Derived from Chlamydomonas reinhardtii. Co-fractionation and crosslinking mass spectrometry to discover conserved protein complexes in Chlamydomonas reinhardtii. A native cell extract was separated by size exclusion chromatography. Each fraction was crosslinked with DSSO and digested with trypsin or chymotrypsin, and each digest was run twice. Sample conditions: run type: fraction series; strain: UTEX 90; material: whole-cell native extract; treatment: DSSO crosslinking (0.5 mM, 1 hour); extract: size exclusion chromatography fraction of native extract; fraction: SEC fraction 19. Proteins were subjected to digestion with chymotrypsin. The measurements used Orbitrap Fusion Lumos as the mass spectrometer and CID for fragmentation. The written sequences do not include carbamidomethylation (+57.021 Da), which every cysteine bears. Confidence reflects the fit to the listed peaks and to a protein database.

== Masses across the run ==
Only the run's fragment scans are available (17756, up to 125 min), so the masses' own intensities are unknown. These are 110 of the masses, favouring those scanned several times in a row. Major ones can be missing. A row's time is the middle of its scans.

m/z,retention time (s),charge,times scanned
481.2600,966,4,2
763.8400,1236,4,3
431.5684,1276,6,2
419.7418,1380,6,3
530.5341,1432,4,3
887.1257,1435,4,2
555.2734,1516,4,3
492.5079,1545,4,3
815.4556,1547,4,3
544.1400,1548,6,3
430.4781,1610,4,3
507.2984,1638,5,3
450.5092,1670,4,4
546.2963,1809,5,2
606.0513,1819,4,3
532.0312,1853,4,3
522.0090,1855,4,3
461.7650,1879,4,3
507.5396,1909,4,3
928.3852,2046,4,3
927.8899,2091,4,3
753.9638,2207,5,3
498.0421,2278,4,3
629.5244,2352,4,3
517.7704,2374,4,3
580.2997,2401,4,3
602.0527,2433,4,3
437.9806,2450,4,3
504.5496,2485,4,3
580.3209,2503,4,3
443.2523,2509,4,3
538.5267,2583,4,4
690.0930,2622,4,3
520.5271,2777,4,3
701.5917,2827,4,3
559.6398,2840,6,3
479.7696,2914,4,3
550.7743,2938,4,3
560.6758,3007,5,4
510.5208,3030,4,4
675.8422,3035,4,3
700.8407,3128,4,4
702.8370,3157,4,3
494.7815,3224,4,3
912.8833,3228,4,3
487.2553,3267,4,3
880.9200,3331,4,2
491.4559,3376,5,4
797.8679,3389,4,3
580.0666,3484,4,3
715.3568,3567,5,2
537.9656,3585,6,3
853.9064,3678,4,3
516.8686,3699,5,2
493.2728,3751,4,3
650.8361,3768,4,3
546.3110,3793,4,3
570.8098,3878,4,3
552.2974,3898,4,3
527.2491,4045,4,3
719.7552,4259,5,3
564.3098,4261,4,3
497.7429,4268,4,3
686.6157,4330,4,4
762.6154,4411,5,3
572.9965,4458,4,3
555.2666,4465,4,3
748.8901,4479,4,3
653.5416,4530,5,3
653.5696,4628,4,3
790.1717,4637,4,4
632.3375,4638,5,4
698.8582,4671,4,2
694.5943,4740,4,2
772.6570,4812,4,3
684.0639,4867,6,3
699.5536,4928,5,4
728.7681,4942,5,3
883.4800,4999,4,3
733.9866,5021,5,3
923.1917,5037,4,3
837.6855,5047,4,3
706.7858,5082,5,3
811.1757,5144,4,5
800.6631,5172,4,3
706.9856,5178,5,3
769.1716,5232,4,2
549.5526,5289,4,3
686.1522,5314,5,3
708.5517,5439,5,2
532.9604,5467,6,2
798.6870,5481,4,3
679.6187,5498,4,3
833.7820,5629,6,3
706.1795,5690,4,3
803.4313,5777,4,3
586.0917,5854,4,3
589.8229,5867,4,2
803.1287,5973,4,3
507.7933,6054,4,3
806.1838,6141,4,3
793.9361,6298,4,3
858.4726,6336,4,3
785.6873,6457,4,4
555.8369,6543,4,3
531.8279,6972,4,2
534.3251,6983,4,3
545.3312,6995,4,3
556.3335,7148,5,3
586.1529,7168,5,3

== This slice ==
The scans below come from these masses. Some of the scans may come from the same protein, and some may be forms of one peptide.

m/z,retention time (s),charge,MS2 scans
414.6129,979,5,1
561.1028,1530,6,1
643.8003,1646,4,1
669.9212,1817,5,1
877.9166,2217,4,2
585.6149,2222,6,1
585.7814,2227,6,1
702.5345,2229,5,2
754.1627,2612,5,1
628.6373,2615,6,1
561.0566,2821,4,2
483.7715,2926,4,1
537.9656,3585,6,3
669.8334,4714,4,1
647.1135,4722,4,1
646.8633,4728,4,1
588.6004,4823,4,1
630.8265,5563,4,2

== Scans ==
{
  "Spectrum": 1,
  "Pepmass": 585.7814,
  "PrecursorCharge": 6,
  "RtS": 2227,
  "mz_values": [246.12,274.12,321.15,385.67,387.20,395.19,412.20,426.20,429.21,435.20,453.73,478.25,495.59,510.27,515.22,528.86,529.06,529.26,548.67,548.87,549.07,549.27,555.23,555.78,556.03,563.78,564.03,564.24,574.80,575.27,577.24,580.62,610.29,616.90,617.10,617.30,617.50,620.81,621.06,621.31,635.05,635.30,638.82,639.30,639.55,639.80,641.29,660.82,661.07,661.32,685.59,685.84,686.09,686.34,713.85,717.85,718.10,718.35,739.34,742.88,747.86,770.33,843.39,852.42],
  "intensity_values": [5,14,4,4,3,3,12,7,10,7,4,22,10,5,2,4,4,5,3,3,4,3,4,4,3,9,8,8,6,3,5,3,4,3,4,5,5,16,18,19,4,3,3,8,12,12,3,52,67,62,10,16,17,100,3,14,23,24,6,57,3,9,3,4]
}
Candidates:
- VQSNPDEVCPAGWKPGDKTM[Oxidation]KPDPKGSKEYF picked at isotope +1 - 0.55
- anything else - 0.45
Fragment annotation: {"429.21": "b4", "478.25": "y8²⁺", "575.27": "y10-H2O²⁺", "641.29": "b6", "770.33": "b7"}

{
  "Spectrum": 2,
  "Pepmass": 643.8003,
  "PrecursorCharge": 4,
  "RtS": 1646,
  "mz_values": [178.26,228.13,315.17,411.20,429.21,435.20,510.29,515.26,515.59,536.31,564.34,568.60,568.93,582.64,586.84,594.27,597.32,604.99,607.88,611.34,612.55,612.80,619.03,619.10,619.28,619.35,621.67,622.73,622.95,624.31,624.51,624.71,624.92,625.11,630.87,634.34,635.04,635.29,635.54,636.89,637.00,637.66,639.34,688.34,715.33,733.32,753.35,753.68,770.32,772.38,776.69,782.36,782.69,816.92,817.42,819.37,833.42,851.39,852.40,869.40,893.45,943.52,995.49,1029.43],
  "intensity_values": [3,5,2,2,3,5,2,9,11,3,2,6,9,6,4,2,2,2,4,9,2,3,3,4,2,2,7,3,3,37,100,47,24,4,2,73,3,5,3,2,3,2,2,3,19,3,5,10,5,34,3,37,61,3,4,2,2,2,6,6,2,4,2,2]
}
Candidates:
- VQSNPDEVCPAGWKPGDKTM[Oxidation]KPD - 0.80
- anything else - 0.20
Fragment annotation: {"228.13": "b2", "315.17": "b3", "411.20": "b4-H2O", "429.21": "b4", "515.26": "y14³⁺", "515.59": "y14³⁺ M+1", "568.60": "y15³⁺", "568.93": "y15³⁺ M+1", "619.03": "y22⁴⁺", "619.28": "y22⁴⁺ M+1", "688.34": "y12²⁺", "715.33": "y19³⁺", "753.35": "y20³⁺", "753.68": "y20³⁺ M+1", "770.32": "b7", "772.38": "y14²⁺", "782.36": "y21³⁺", "782.69": "y21³⁺ M+1", "851.39": "b8-H2O", "852.40": "y15²⁺", "869.40": "b8", "1029.43": "b9"}

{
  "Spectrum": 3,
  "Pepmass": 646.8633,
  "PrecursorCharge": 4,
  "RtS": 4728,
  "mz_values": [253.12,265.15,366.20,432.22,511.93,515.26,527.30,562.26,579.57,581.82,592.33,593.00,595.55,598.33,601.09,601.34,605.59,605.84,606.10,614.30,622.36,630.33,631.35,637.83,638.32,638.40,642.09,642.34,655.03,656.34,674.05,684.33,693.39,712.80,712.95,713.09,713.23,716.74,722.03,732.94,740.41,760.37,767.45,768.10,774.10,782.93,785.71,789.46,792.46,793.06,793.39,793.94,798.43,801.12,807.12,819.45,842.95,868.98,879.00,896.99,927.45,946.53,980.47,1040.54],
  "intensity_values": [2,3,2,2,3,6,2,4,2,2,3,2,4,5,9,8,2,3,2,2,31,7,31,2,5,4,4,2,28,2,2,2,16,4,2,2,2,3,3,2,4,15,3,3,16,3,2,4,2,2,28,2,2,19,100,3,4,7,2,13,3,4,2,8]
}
Candidates:
- DAAIDPKVAAVKVQGLSEVAGKATVF - 0.90
Fragment annotation: {"265.15": "y2", "366.20": "y3", "581.82": "b12-NH3²⁺", "598.33": "b18³⁺", "622.36": "y6", "631.35": "b19³⁺", "655.03": "b20³⁺", "674.05": "b21³⁺", "693.39": "y7", "716.74": "b22³⁺", "740.41": "b23³⁺", "774.10": "b24³⁺", "792.46": "y8", "807.12": "b25³⁺", "879.00": "y18-H2O²⁺", "896.99": "b18²⁺", "946.53": "b19²⁺"}

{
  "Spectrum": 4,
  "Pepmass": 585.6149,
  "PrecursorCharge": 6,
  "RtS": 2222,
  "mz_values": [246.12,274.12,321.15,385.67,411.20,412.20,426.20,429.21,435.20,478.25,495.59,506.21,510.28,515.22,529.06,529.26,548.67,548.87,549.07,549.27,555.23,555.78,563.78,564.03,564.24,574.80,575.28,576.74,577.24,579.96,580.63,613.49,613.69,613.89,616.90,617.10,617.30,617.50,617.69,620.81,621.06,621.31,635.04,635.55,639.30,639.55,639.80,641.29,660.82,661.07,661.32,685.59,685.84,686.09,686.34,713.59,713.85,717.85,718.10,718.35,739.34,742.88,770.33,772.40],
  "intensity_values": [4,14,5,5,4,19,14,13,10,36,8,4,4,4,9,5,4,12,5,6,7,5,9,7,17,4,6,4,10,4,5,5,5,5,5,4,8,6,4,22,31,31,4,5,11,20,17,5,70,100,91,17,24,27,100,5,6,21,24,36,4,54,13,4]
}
Candidates:
- VQSNPDEVCPAGWKPGDKTM[Oxidation]KPDPKGSKEYF - 0.60
- anything else - 0.40
Fragment annotation: {"411.20": "b4-H2O", "429.21": "b4", "478.25": "y8²⁺", "575.28": "y10-H2O²⁺", "641.29": "b6", "770.33": "b7"}

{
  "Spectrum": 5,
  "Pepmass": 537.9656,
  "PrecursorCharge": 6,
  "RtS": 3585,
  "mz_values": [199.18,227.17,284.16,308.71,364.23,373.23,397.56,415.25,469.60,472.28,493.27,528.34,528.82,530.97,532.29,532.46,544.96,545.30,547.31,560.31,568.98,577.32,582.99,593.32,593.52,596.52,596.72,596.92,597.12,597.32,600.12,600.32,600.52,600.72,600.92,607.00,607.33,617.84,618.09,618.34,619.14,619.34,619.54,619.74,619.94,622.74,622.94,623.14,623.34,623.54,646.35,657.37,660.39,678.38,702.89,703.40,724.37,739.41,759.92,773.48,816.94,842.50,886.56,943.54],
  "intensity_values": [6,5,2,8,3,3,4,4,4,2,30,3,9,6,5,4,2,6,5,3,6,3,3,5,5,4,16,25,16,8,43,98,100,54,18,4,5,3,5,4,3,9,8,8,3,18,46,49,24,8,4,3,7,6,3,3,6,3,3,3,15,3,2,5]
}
Candidates:
- IIDKEGVVQHATINNLAFGRSVDETKRVL - 0.90
Fragment annotation: {"199.18": "a2", "227.17": "b2", "308.71": "y5²⁺", "364.23": "y6-H2O²⁺", "373.23": "y6²⁺", "397.56": "b11³⁺", "469.60": "y12³⁺", "493.27": "y13³⁺", "530.97": "y14³⁺", "544.96": "b15³⁺", "560.31": "b10²⁺", "568.98": "y15³⁺", "607.00": "y16³⁺", "607.33": "y16³⁺ M+1", "646.35": "b12²⁺", "678.38": "y18³⁺", "702.89": "b13²⁺", "703.40": "b13²⁺ M+1", "739.41": "y13²⁺", "759.92": "b14²⁺", "816.94": "b15²⁺"}

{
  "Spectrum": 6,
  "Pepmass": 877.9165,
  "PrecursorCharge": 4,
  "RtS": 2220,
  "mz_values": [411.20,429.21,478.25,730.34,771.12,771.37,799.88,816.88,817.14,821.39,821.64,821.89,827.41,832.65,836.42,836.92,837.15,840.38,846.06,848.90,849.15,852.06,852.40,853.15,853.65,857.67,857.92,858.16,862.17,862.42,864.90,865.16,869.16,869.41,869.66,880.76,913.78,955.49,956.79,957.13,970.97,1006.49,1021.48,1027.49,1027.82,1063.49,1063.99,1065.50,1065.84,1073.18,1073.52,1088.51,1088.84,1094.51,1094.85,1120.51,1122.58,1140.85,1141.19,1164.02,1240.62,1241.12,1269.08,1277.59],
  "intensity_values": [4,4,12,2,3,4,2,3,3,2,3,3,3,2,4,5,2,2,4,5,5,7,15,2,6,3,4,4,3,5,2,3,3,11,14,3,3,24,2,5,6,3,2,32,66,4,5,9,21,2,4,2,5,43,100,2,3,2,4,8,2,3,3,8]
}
Candidates:
- VQSNPDEVCPAGWKPGDKTM[Oxidation]KPDPKGSKEYF - 0.90
Fragment annotation: {"411.20": "b4-H2O", "429.21": "b4", "478.25": "y8²⁺", "730.34": "y6", "827.41": "y22³⁺", "836.42": "y14²⁺", "836.92": "y14²⁺ M+1", "852.06": "b23³⁺", "852.40": "b23³⁺ M+1", "853.15": "y30⁴⁺", "880.76": "y23³⁺", "913.78": "y24³⁺", "955.49": "y8", "956.79": "y25³⁺", "957.13": "y25³⁺ M+1", "970.97": "y17²⁺", "1027.49": "y27³⁺", "1027.82": "y27³⁺ M+1", "1065.50": "y28³⁺", "1065.84": "y28³⁺ M+1", "1094.51": "y29³⁺", "1094.85": "y29³⁺ M+1", "1240.62": "y22²⁺", "1241.12": "y22²⁺ M+1", "1269.08": "b23-NH3²⁺", "1277.59": "b23²⁺"}

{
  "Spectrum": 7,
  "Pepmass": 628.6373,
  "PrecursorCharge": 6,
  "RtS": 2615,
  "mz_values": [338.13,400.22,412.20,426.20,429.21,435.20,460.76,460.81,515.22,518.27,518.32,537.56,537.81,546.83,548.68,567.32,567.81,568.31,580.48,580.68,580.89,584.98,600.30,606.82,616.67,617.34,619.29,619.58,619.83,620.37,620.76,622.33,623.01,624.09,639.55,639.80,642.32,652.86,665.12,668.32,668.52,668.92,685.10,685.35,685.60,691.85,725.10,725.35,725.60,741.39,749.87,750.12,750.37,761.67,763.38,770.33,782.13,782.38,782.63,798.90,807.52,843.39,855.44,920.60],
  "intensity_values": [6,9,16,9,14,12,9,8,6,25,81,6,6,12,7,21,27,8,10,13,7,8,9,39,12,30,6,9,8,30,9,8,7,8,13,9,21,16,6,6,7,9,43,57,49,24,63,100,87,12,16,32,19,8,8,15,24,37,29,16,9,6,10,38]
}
Candidates:
- VQSNPDEVCPAGWKPGDKTM[Oxidation]KPDPKGSKEYFSAV picked at isotope +1 - 0.55
- anything else - 0.45
Fragment annotation: {"429.21": "b4", "518.27": "y14³⁺", "606.82": "y11²⁺", "770.33": "b7"}

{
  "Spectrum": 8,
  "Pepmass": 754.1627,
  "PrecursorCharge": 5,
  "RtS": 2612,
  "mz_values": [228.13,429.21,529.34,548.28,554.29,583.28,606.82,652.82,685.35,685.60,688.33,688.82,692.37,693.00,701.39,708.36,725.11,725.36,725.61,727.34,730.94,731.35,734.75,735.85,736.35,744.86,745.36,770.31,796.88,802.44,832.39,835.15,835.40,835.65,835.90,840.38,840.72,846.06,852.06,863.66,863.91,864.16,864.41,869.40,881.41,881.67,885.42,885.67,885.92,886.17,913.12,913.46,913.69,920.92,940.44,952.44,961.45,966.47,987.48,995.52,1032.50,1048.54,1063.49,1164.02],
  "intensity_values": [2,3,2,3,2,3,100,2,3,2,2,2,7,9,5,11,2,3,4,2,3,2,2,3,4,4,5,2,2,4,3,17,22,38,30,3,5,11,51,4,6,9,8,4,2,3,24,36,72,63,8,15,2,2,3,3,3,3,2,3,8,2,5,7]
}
Candidates:
- VQSNPDEVCPAGWKPGDKTM[Oxidation]KPDPKGSKEYFSAV picked at isotope +1 - 0.55
- anything else - 0.45
Fragment annotation: {"228.13": "b2", "429.21": "b4", "606.82": "y11²⁺", "852.06": "b23³⁺", "869.40": "b8", "913.12": "y25³⁺", "913.46": "y25³⁺ M+1", "966.47": "y26³⁺", "987.48": "y9"}

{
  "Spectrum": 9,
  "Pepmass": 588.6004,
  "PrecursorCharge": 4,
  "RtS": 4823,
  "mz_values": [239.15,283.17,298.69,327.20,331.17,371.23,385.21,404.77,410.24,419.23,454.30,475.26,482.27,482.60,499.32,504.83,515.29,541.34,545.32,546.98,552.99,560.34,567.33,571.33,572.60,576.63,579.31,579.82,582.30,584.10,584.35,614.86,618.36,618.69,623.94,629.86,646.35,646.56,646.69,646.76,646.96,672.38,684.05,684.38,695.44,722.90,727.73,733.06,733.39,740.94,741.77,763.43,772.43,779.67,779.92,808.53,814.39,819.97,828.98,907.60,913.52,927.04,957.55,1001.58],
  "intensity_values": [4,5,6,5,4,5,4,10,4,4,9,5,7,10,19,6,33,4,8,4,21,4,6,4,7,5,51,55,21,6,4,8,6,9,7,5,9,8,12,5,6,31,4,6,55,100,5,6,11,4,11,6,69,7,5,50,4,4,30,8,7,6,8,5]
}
Candidates:
- KGSLLPVLVTDM[Oxidation]PLRDAIRKL - 0.99
Fragment annotation: {"298.69": "b6²⁺", "371.23": "int. GSLL", "404.77": "b8²⁺", "410.24": "y10³⁺", "454.30": "b9²⁺", "482.27": "y12³⁺", "482.60": "y12³⁺ M+1", "499.32": "b5", "504.83": "b10²⁺", "515.29": "y13³⁺", "541.34": "y9²⁺", "552.99": "y14³⁺", "572.60": "precursor-CH4SO⁴⁺", "584.10": "precursor-H2O⁴⁺", "584.35": "precursor-NH3⁴⁺", "614.86": "y10²⁺", "618.36": "y16³⁺", "618.69": "y16³⁺ M+1", "672.38": "y11²⁺", "684.38": "b13²⁺", "695.44": "b7", "722.90": "y12²⁺", "741.77": "y20³⁺", "763.43": "y13-H2O²⁺", "772.43": "y13²⁺", "808.53": "b8", "819.97": "y14-H2O²⁺", "828.98": "y14²⁺", "907.60": "b9", "927.04": "y16²⁺"}

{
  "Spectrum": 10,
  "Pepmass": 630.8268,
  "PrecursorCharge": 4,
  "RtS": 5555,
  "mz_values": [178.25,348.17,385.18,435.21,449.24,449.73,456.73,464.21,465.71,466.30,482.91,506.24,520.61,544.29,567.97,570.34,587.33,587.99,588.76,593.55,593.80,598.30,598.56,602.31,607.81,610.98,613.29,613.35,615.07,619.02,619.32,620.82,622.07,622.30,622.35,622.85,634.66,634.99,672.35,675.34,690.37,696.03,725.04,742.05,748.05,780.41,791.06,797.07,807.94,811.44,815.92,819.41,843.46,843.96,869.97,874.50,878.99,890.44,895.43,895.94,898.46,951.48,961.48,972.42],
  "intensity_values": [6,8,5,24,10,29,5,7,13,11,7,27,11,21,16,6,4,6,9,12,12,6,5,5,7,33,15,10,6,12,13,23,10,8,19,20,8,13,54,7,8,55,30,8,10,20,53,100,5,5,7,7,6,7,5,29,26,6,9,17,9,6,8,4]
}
Candidates:
- ERHLPHVGFFEPIAAEALASSEL - 0.99
Fragment annotation: {"348.17": "y3", "435.21": "y4", "482.91": "b12³⁺", "506.24": "y5", "520.61": "b13³⁺", "544.29": "b14³⁺", "567.97": "b15³⁺", "610.98": "b16³⁺", "619.32": "y6", "634.66": "b17³⁺", "634.99": "b17³⁺ M+1", "672.35": "b18³⁺", "675.34": "b11²⁺", "690.37": "y7", "696.03": "b19³⁺", "725.04": "b20³⁺", "780.41": "b13²⁺", "797.07": "b22³⁺", "815.92": "b14²⁺", "819.41": "y8", "890.44": "y9", "951.48": "b17²⁺", "961.48": "y10"}

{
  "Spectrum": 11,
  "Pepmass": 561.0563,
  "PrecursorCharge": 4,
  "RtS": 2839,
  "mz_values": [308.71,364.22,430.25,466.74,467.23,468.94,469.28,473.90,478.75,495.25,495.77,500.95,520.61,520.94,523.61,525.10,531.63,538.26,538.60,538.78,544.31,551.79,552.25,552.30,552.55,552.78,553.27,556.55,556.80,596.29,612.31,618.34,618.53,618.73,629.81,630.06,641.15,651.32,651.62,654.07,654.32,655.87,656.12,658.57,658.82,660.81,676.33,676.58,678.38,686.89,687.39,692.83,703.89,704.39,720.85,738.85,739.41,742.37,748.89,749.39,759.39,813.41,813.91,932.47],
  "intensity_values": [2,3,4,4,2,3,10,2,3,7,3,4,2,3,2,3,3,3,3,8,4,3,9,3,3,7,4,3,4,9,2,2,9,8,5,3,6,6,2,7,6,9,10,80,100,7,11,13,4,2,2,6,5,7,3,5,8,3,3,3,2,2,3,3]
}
Relative to scan 5, this peptide measures about 981.55 Da lighter. Shared peaks include scan 5's y5²⁺, y13²⁺ and y18³⁺.
Candidates:
- HATINNLAFGRSVDETKRVL - 0.65
- anything else - 0.35
Fragment annotation: {"308.71": "y5²⁺", "364.22": "y6-H2O²⁺", "556.55": "precursor-H2O⁴⁺", "556.80": "precursor-NH3⁴⁺", "651.32": "b6", "678.38": "y18³⁺", "703.89": "y12²⁺", "704.39": "y12²⁺ M+1", "739.41": "y13²⁺", "748.89": "b14²⁺", "749.39": "b14²⁺ M+1", "813.41": "b15²⁺", "813.91": "b15²⁺ M+1"}

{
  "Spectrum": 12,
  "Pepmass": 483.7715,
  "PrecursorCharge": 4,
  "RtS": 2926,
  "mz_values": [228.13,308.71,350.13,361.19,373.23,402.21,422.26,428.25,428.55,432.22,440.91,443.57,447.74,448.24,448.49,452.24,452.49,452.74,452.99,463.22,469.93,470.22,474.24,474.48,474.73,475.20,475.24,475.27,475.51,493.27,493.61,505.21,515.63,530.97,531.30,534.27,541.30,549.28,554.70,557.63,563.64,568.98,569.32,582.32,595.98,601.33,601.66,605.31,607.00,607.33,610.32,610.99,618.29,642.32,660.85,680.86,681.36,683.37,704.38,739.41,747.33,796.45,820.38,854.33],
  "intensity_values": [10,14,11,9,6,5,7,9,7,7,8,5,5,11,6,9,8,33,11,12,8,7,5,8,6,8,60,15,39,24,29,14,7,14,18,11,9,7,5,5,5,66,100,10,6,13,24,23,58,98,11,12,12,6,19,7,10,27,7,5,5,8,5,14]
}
Candidates:
- INNLAFGRSVDETKRVL - 0.50
- anything else - 0.50
Fragment annotation: {"228.13": "b2", "308.71": "y5²⁺", "373.23": "y6²⁺", "493.27": "y13³⁺", "493.61": "y13³⁺ M+1", "530.97": "y14³⁺", "531.30": "y14³⁺ M+1", "568.98": "y15³⁺", "569.32": "y15³⁺ M+1", "607.00": "y16³⁺", "607.33": "y16³⁺ M+1", "739.41": "y13²⁺"}

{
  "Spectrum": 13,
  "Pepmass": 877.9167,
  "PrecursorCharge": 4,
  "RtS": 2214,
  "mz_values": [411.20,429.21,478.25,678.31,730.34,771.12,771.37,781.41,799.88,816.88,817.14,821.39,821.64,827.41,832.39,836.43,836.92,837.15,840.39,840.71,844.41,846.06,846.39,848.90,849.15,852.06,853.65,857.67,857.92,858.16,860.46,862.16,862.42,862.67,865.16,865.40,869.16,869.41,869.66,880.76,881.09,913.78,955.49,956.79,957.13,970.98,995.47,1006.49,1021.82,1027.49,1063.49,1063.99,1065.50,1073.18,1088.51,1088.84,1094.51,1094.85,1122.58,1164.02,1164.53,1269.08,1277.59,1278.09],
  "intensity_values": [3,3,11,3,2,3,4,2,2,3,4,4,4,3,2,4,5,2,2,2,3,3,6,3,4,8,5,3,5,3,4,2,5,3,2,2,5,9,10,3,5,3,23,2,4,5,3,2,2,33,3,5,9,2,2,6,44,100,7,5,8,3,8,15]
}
The same precursor as scan 6 and at about the same time. Recurring here: scan 6's y17²⁺, y22³⁺, y23³⁺, y24³⁺, y25³⁺, y27³⁺, y28³⁺ and y29³⁺.
Candidates:
- VQSNPDEVCPAGWKPGDKTM[Oxidation]KPDPKGSKEYF - 0.90
Fragment annotation: {"411.20": "b4-H2O", "429.21": "b4", "478.25": "y8²⁺", "730.34": "y6", "827.41": "y22³⁺", "836.43": "y14²⁺", "836.92": "y14²⁺ M+1", "852.06": "b23³⁺", "880.76": "y23³⁺", "881.09": "y23³⁺ M+1", "913.78": "y24³⁺", "955.49": "y8", "956.79": "y25³⁺", "957.13": "y25³⁺ M+1", "970.98": "y17²⁺", "1027.49": "y27³⁺", "1065.50": "y28³⁺", "1094.51": "y29³⁺", "1094.85": "y29³⁺ M+1", "1269.08": "b23-NH3²⁺", "1277.59": "b23²⁺", "1278.09": "b23²⁺ M+1"}

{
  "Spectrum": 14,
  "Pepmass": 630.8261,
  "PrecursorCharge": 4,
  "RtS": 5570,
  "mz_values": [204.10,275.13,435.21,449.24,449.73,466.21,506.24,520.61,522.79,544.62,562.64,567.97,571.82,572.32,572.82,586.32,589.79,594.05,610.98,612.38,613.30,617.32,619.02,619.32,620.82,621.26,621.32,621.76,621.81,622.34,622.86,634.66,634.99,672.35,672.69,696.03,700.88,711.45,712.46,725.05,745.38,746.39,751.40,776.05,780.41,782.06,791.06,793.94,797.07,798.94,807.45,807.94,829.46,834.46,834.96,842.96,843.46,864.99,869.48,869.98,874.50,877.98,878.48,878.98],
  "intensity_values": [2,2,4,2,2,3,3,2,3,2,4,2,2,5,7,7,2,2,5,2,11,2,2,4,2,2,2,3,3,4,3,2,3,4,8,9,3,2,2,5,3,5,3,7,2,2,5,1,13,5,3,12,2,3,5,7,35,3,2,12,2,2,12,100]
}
Same precursor as scan 10 and at about the same time. Shared peaks include scan 10's b17³⁺, b18³⁺, b19³⁺, b20³⁺, b22³⁺, y4, y5 and y6.
Candidates:
- ERHLPHVGFFEPIAAEALASSEL - 0.90
Fragment annotation: {"435.21": "y4", "506.24": "y5", "520.61": "b13³⁺", "567.97": "b15³⁺", "610.98": "b16³⁺", "619.32": "y6", "634.66": "b17³⁺", "634.99": "b17³⁺ M+1", "672.35": "b18³⁺", "672.69": "b18³⁺ M+1", "696.03": "b19³⁺", "725.05": "b20³⁺", "780.41": "b13²⁺", "797.07": "b22³⁺", "869.48": "b7"}

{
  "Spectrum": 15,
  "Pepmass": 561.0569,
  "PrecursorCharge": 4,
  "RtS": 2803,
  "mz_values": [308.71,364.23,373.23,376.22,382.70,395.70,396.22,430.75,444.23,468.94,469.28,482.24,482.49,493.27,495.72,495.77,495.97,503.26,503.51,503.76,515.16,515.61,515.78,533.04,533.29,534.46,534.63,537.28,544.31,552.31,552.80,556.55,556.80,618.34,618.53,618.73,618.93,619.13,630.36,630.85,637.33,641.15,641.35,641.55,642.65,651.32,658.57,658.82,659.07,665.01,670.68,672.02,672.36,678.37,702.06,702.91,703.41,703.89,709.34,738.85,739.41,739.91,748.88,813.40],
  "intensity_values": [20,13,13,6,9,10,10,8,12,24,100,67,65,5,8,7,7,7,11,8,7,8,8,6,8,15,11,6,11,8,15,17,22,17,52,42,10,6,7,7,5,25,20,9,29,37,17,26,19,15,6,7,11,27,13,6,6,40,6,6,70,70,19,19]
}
Relative to scan 5, the neutral mass is about 981.55 Da lighter. Recurring here: that scan's y5²⁺, y6²⁺, y13²⁺, y13³⁺ and y18³⁺.
Candidates:
- HATINNLAFGRSVDETKRVL - 0.99
Fragment annotation: {"308.71": "y5²⁺", "364.23": "y6-H2O²⁺", "373.23": "y6²⁺", "382.70": "b7²⁺", "493.27": "y13³⁺", "537.28": "b5", "556.55": "precursor-H2O⁴⁺", "556.80": "precursor-NH3⁴⁺", "630.36": "y11²⁺", "651.32": "b6", "678.37": "y18³⁺", "702.06": "y19³⁺", "703.89": "y12²⁺", "739.41": "y13²⁺", "739.91": "y13²⁺ M+1", "748.88": "b14²⁺", "813.40": "b15²⁺"}

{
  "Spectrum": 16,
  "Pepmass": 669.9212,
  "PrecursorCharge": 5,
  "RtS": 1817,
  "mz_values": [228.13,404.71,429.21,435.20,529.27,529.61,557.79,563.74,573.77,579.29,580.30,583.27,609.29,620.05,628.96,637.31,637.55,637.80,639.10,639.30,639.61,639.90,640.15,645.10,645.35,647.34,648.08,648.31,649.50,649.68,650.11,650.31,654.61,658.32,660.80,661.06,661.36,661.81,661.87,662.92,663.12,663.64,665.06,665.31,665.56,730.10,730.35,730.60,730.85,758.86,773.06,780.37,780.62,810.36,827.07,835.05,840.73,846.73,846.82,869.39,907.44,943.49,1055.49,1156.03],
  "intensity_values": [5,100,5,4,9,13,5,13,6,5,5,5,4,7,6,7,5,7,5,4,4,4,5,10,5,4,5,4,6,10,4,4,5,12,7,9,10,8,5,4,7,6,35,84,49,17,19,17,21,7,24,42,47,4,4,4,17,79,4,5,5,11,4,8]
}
Candidates:
- VQSNPDEVCPAGWKPGDKTMKPDPKGSKEY - 0.60
- anything else - 0.40
Fragment annotation: {"228.13": "b2", "404.71": "y7²⁺", "429.21": "b4", "583.27": "y5", "650.11": "y29⁵⁺", "650.31": "y29⁵⁺ M+1", "773.06": "y21³⁺", "846.73": "b23³⁺", "869.39": "b8"}

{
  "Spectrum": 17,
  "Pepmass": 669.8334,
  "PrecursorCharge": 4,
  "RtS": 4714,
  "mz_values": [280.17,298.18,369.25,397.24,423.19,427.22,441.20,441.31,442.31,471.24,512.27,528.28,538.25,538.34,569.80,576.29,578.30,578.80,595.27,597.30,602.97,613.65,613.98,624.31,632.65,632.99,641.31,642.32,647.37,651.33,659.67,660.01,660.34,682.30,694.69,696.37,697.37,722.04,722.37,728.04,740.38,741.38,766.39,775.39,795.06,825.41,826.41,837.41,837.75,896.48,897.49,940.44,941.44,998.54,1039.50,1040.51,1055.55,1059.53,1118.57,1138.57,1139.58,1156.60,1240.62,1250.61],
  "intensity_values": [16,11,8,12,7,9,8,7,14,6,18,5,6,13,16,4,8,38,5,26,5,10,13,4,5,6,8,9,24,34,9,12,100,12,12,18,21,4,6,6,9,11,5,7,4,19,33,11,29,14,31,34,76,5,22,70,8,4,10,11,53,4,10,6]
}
Candidates:
- SDRYKEFKDINTEVLGVSVDSQF - 0.85
- anything else - 0.15
Fragment annotation: {"595.27": "y5", "613.65": "b15³⁺", "613.98": "b15³⁺ M+1", "632.65": "b16³⁺", "632.99": "b16³⁺ M+1", "682.30": "y6", "694.69": "b18³⁺", "795.06": "b21³⁺", "837.75": "b22³⁺", "1139.58": "b20-H2O²⁺"}

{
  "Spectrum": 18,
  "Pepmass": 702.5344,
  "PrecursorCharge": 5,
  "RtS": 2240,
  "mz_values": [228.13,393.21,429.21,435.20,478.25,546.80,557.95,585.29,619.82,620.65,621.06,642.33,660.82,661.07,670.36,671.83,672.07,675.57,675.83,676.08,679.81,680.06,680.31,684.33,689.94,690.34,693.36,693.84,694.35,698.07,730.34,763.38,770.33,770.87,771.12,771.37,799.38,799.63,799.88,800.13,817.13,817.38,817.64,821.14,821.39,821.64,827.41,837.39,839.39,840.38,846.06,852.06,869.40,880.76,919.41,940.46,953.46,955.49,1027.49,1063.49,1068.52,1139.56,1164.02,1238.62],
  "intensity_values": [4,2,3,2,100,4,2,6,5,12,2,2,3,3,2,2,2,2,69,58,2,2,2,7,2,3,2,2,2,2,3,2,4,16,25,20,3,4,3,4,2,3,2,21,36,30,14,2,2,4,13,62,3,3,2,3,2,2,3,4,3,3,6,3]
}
The same neutral mass as scan 6, at another charge and at about the same time. Shared peaks include scan 6's b4, b23³⁺, y6, y8, y8²⁺, y22³⁺, y23³⁺ and y27³⁺.
Candidates:
- VQSNPDEVCPAGWKPGDKTM[Oxidation]KPDPKGSKEYF - 0.90
Fragment annotation: {"228.13": "b2", "429.21": "b4", "478.25": "y8²⁺", "557.95": "y14³⁺", "730.34": "y6", "763.38": "y13-H2O²⁺", "770.33": "b7", "827.41": "y22³⁺", "852.06": "b23³⁺", "869.40": "b8", "880.76": "y23³⁺", "919.41": "b17²⁺", "955.49": "y8", "1027.49": "y27³⁺"}

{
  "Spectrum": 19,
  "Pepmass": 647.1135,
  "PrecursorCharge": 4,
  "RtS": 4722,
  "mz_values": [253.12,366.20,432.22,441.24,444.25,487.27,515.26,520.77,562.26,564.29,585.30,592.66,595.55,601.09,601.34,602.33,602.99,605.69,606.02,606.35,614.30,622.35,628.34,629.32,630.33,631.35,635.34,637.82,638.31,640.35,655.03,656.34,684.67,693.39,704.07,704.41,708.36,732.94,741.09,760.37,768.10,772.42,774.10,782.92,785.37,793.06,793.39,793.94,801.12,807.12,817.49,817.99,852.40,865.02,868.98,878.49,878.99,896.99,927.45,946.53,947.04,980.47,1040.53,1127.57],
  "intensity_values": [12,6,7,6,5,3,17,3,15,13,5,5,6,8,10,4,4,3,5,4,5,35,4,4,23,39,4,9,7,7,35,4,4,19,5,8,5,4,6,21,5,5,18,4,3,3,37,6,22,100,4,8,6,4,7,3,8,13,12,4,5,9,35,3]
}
Candidates:
- DAAIDPKVAAVKVQGLSEVAGKATVF picked at isotope +1 - 0.85
- anything else - 0.15
Fragment annotation: {"366.20": "y3", "441.24": "b9²⁺", "622.35": "y6", "631.35": "b19³⁺", "655.03": "b20³⁺", "693.39": "y7", "774.10": "b24³⁺", "807.12": "b25³⁺", "878.99": "y18-H2O²⁺", "896.99": "b18²⁺", "946.53": "b19²⁺"}

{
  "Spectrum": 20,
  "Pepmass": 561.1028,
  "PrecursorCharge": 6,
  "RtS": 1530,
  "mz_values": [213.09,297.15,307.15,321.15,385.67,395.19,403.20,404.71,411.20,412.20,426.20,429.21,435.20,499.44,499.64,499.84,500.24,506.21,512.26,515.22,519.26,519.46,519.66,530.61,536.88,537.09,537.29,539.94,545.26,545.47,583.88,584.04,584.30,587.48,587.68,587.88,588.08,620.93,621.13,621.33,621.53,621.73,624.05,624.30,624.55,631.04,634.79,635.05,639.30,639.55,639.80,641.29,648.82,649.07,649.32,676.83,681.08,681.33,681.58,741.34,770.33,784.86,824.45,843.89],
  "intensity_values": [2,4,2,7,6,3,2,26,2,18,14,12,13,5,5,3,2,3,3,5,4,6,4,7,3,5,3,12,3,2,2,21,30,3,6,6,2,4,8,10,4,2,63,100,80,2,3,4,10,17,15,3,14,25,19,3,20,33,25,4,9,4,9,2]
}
Relative to scan 18, the neutral mass is about 147.06 Da lighter. Shared peaks include scan 18's b4 and b7. Moved by the same mass, divided by the ion's charge: that scan's y8²⁺ to 404.71 (y7²⁺ here).
Candidates:
- VQSNPDEVCPAGWKPGDKTM[Oxidation]KPDPKGSKEY - 0.60
- anything else - 0.40
Fragment annotation: {"297.15": "b3-H2O", "404.71": "y7²⁺", "411.20": "b4-H2O", "429.21": "b4", "639.80": "y11-NH3²⁺", "641.29": "b6", "770.33": "b7", "784.86": "b14²⁺"}

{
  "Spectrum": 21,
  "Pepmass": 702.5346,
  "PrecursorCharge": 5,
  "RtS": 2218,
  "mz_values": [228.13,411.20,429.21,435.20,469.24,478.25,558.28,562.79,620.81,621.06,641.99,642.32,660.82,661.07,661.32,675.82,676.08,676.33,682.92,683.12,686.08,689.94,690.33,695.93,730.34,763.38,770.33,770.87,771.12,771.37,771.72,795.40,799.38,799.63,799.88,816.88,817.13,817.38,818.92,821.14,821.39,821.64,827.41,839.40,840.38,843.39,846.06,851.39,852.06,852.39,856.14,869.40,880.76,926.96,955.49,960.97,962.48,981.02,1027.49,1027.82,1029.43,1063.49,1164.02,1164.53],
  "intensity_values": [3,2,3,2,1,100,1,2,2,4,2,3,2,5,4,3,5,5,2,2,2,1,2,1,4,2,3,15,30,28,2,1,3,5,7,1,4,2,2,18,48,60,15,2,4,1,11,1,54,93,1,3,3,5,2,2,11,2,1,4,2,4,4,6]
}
Same neutral mass as scan 6, at another charge and at about the same time. Recurring here: scan 6's b4, b23³⁺, y6, y8, y8²⁺, y22³⁺, y23³⁺ and y27³⁺.
Candidates:
- VQSNPDEVCPAGWKPGDKTM[Oxidation]KPDPKGSKEYF - 0.90
Fragment annotation: {"228.13": "b2", "411.20": "b4-H2O", "429.21": "b4", "469.24": "y8-H2O²⁺", "478.25": "y8²⁺", "730.34": "y6", "770.33": "b7", "827.41": "y22³⁺", "851.39": "b8-H2O", "852.06": "b23³⁺", "852.39": "b23³⁺ M+1", "869.40": "b8", "880.76": "y23³⁺", "955.49": "y8", "1027.49": "y27³⁺", "1027.82": "y27³⁺ M+1", "1029.43": "b9"}

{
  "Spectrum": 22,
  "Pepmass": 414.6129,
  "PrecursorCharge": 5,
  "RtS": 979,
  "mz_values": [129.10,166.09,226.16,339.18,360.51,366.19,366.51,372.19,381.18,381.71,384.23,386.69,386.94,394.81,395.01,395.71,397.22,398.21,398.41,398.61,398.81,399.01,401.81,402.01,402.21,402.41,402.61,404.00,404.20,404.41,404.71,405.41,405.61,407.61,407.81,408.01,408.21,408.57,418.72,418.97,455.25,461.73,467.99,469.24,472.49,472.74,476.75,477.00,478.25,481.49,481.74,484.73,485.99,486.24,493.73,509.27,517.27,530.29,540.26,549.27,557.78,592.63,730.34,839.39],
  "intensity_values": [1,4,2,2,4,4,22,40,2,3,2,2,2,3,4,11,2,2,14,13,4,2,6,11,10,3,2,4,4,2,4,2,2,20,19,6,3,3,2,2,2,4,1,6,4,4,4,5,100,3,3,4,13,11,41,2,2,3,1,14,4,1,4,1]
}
Compared with scan 18, this peptide measures about 1439.61 Da lighter. Shared peaks include scan 18's y6 and y8²⁺. Moved by the same mass, divided by the ion's charge: scan 18's b23³⁺ to 372.19 (b10³⁺ here).
Candidates:
- KPGDKTM[Oxidation]KPDPKGSKEYF - 0.90
Fragment annotation: {"166.09": "y1", "226.16": "b2", "372.19": "b10³⁺", "381.18": "b4-NH3", "398.21": "b4", "401.81": "precursor-CH4SO⁵⁺", "469.24": "y8-H2O²⁺", "478.25": "y8²⁺", "509.27": "b5-NH3", "549.27": "b10-NH3²⁺", "557.78": "b10²⁺", "730.34": "y6"}

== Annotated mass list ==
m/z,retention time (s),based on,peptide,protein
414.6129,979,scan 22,KPGDKTM[Oxidation]KPDPKGSKEYF,thioredoxin peroxidase
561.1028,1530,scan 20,VQSNPDEVCPAGWKPGDKTM[Oxidation]KPDPKGSKEY (uncertain),"thioredoxin peroxidase, if the peptide is right"
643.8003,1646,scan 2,VQSNPDEVCPAGWKPGDKTM[Oxidation]KPD (uncertain),"thioredoxin peroxidase, if the peptide is right"
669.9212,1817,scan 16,VQSNPDEVCPAGWKPGDKTMKPDPKGSKEY (uncertain),"thioredoxin peroxidase, if the peptide is right"
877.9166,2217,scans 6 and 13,VQSNPDEVCPAGWKPGDKTM[Oxidation]KPDPKGSKEYF,thioredoxin peroxidase
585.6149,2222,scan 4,VQSNPDEVCPAGWKPGDKTM[Oxidation]KPDPKGSKEYF (uncertain),"thioredoxin peroxidase, if the peptide is right"
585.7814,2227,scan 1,VQSNPDEVCPAGWKPGDKTM[Oxidation]KPDPKGSKEYF picked at isotope +1 (uncertain),"thioredoxin peroxidase, if the peptide is right"
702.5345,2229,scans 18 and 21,VQSNPDEVCPAGWKPGDKTM[Oxidation]KPDPKGSKEYF,thioredoxin peroxidase
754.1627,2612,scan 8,VQSNPDEVCPAGWKPGDKTM[Oxidation]KPDPKGSKEYFSAV picked at isotope +1 (uncertain),"thioredoxin peroxidase, if the peptide is right"
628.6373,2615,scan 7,VQSNPDEVCPAGWKPGDKTM[Oxidation]KPDPKGSKEYFSAV picked at isotope +1 (uncertain),"thioredoxin peroxidase, if the peptide is right"
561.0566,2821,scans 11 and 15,HATINNLAFGRSVDETKRVL,thioredoxin peroxidase
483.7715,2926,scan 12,INNLAFGRSVDETKRVL (only a guess),"thioredoxin peroxidase, if the peptide is right"
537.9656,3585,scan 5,IIDKEGVVQHATINNLAFGRSVDETKRVL,thioredoxin peroxidase
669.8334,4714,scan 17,SDRYKEFKDINTEVLGVSVDSQF,thioredoxin peroxidase
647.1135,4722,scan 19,DAAIDPKVAAVKVQGLSEVAGKATVF picked at isotope +1,Phosphate acetyltransferase (A8IZZ9)
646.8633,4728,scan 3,DAAIDPKVAAVKVQGLSEVAGKATVF,Phosphate acetyltransferase (A8IZZ9)
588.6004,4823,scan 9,KGSLLPVLVTDM[Oxidation]PLRDAIRKL,Phosphate acetyltransferase (A8IZZ9)
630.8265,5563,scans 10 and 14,ERHLPHVGFFEPIAAEALASSEL,Phosphate acetyltransferase (A8IZZ9)

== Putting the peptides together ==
- Scans 3, 9, 10, 14 and 19: 3 peptides of Phosphate acetyltransferase (CHLRE_09g396650v5, A8IZZ9). These scans cover residues 86-108, 384-404 and 690-715 of its 792 residues.
- Scans 5, 6, 13, 15, 17, 18, 21 and 22: 5 peptides of Peroxiredoxin (thioredoxin peroxidase, Q9FE86). These scans cover residues 97-119, 168-196 and 202-232 of its 235 residues. Scans 1, 2, 4, 7, 8, 11, 12, 16 and 20 may belong here too.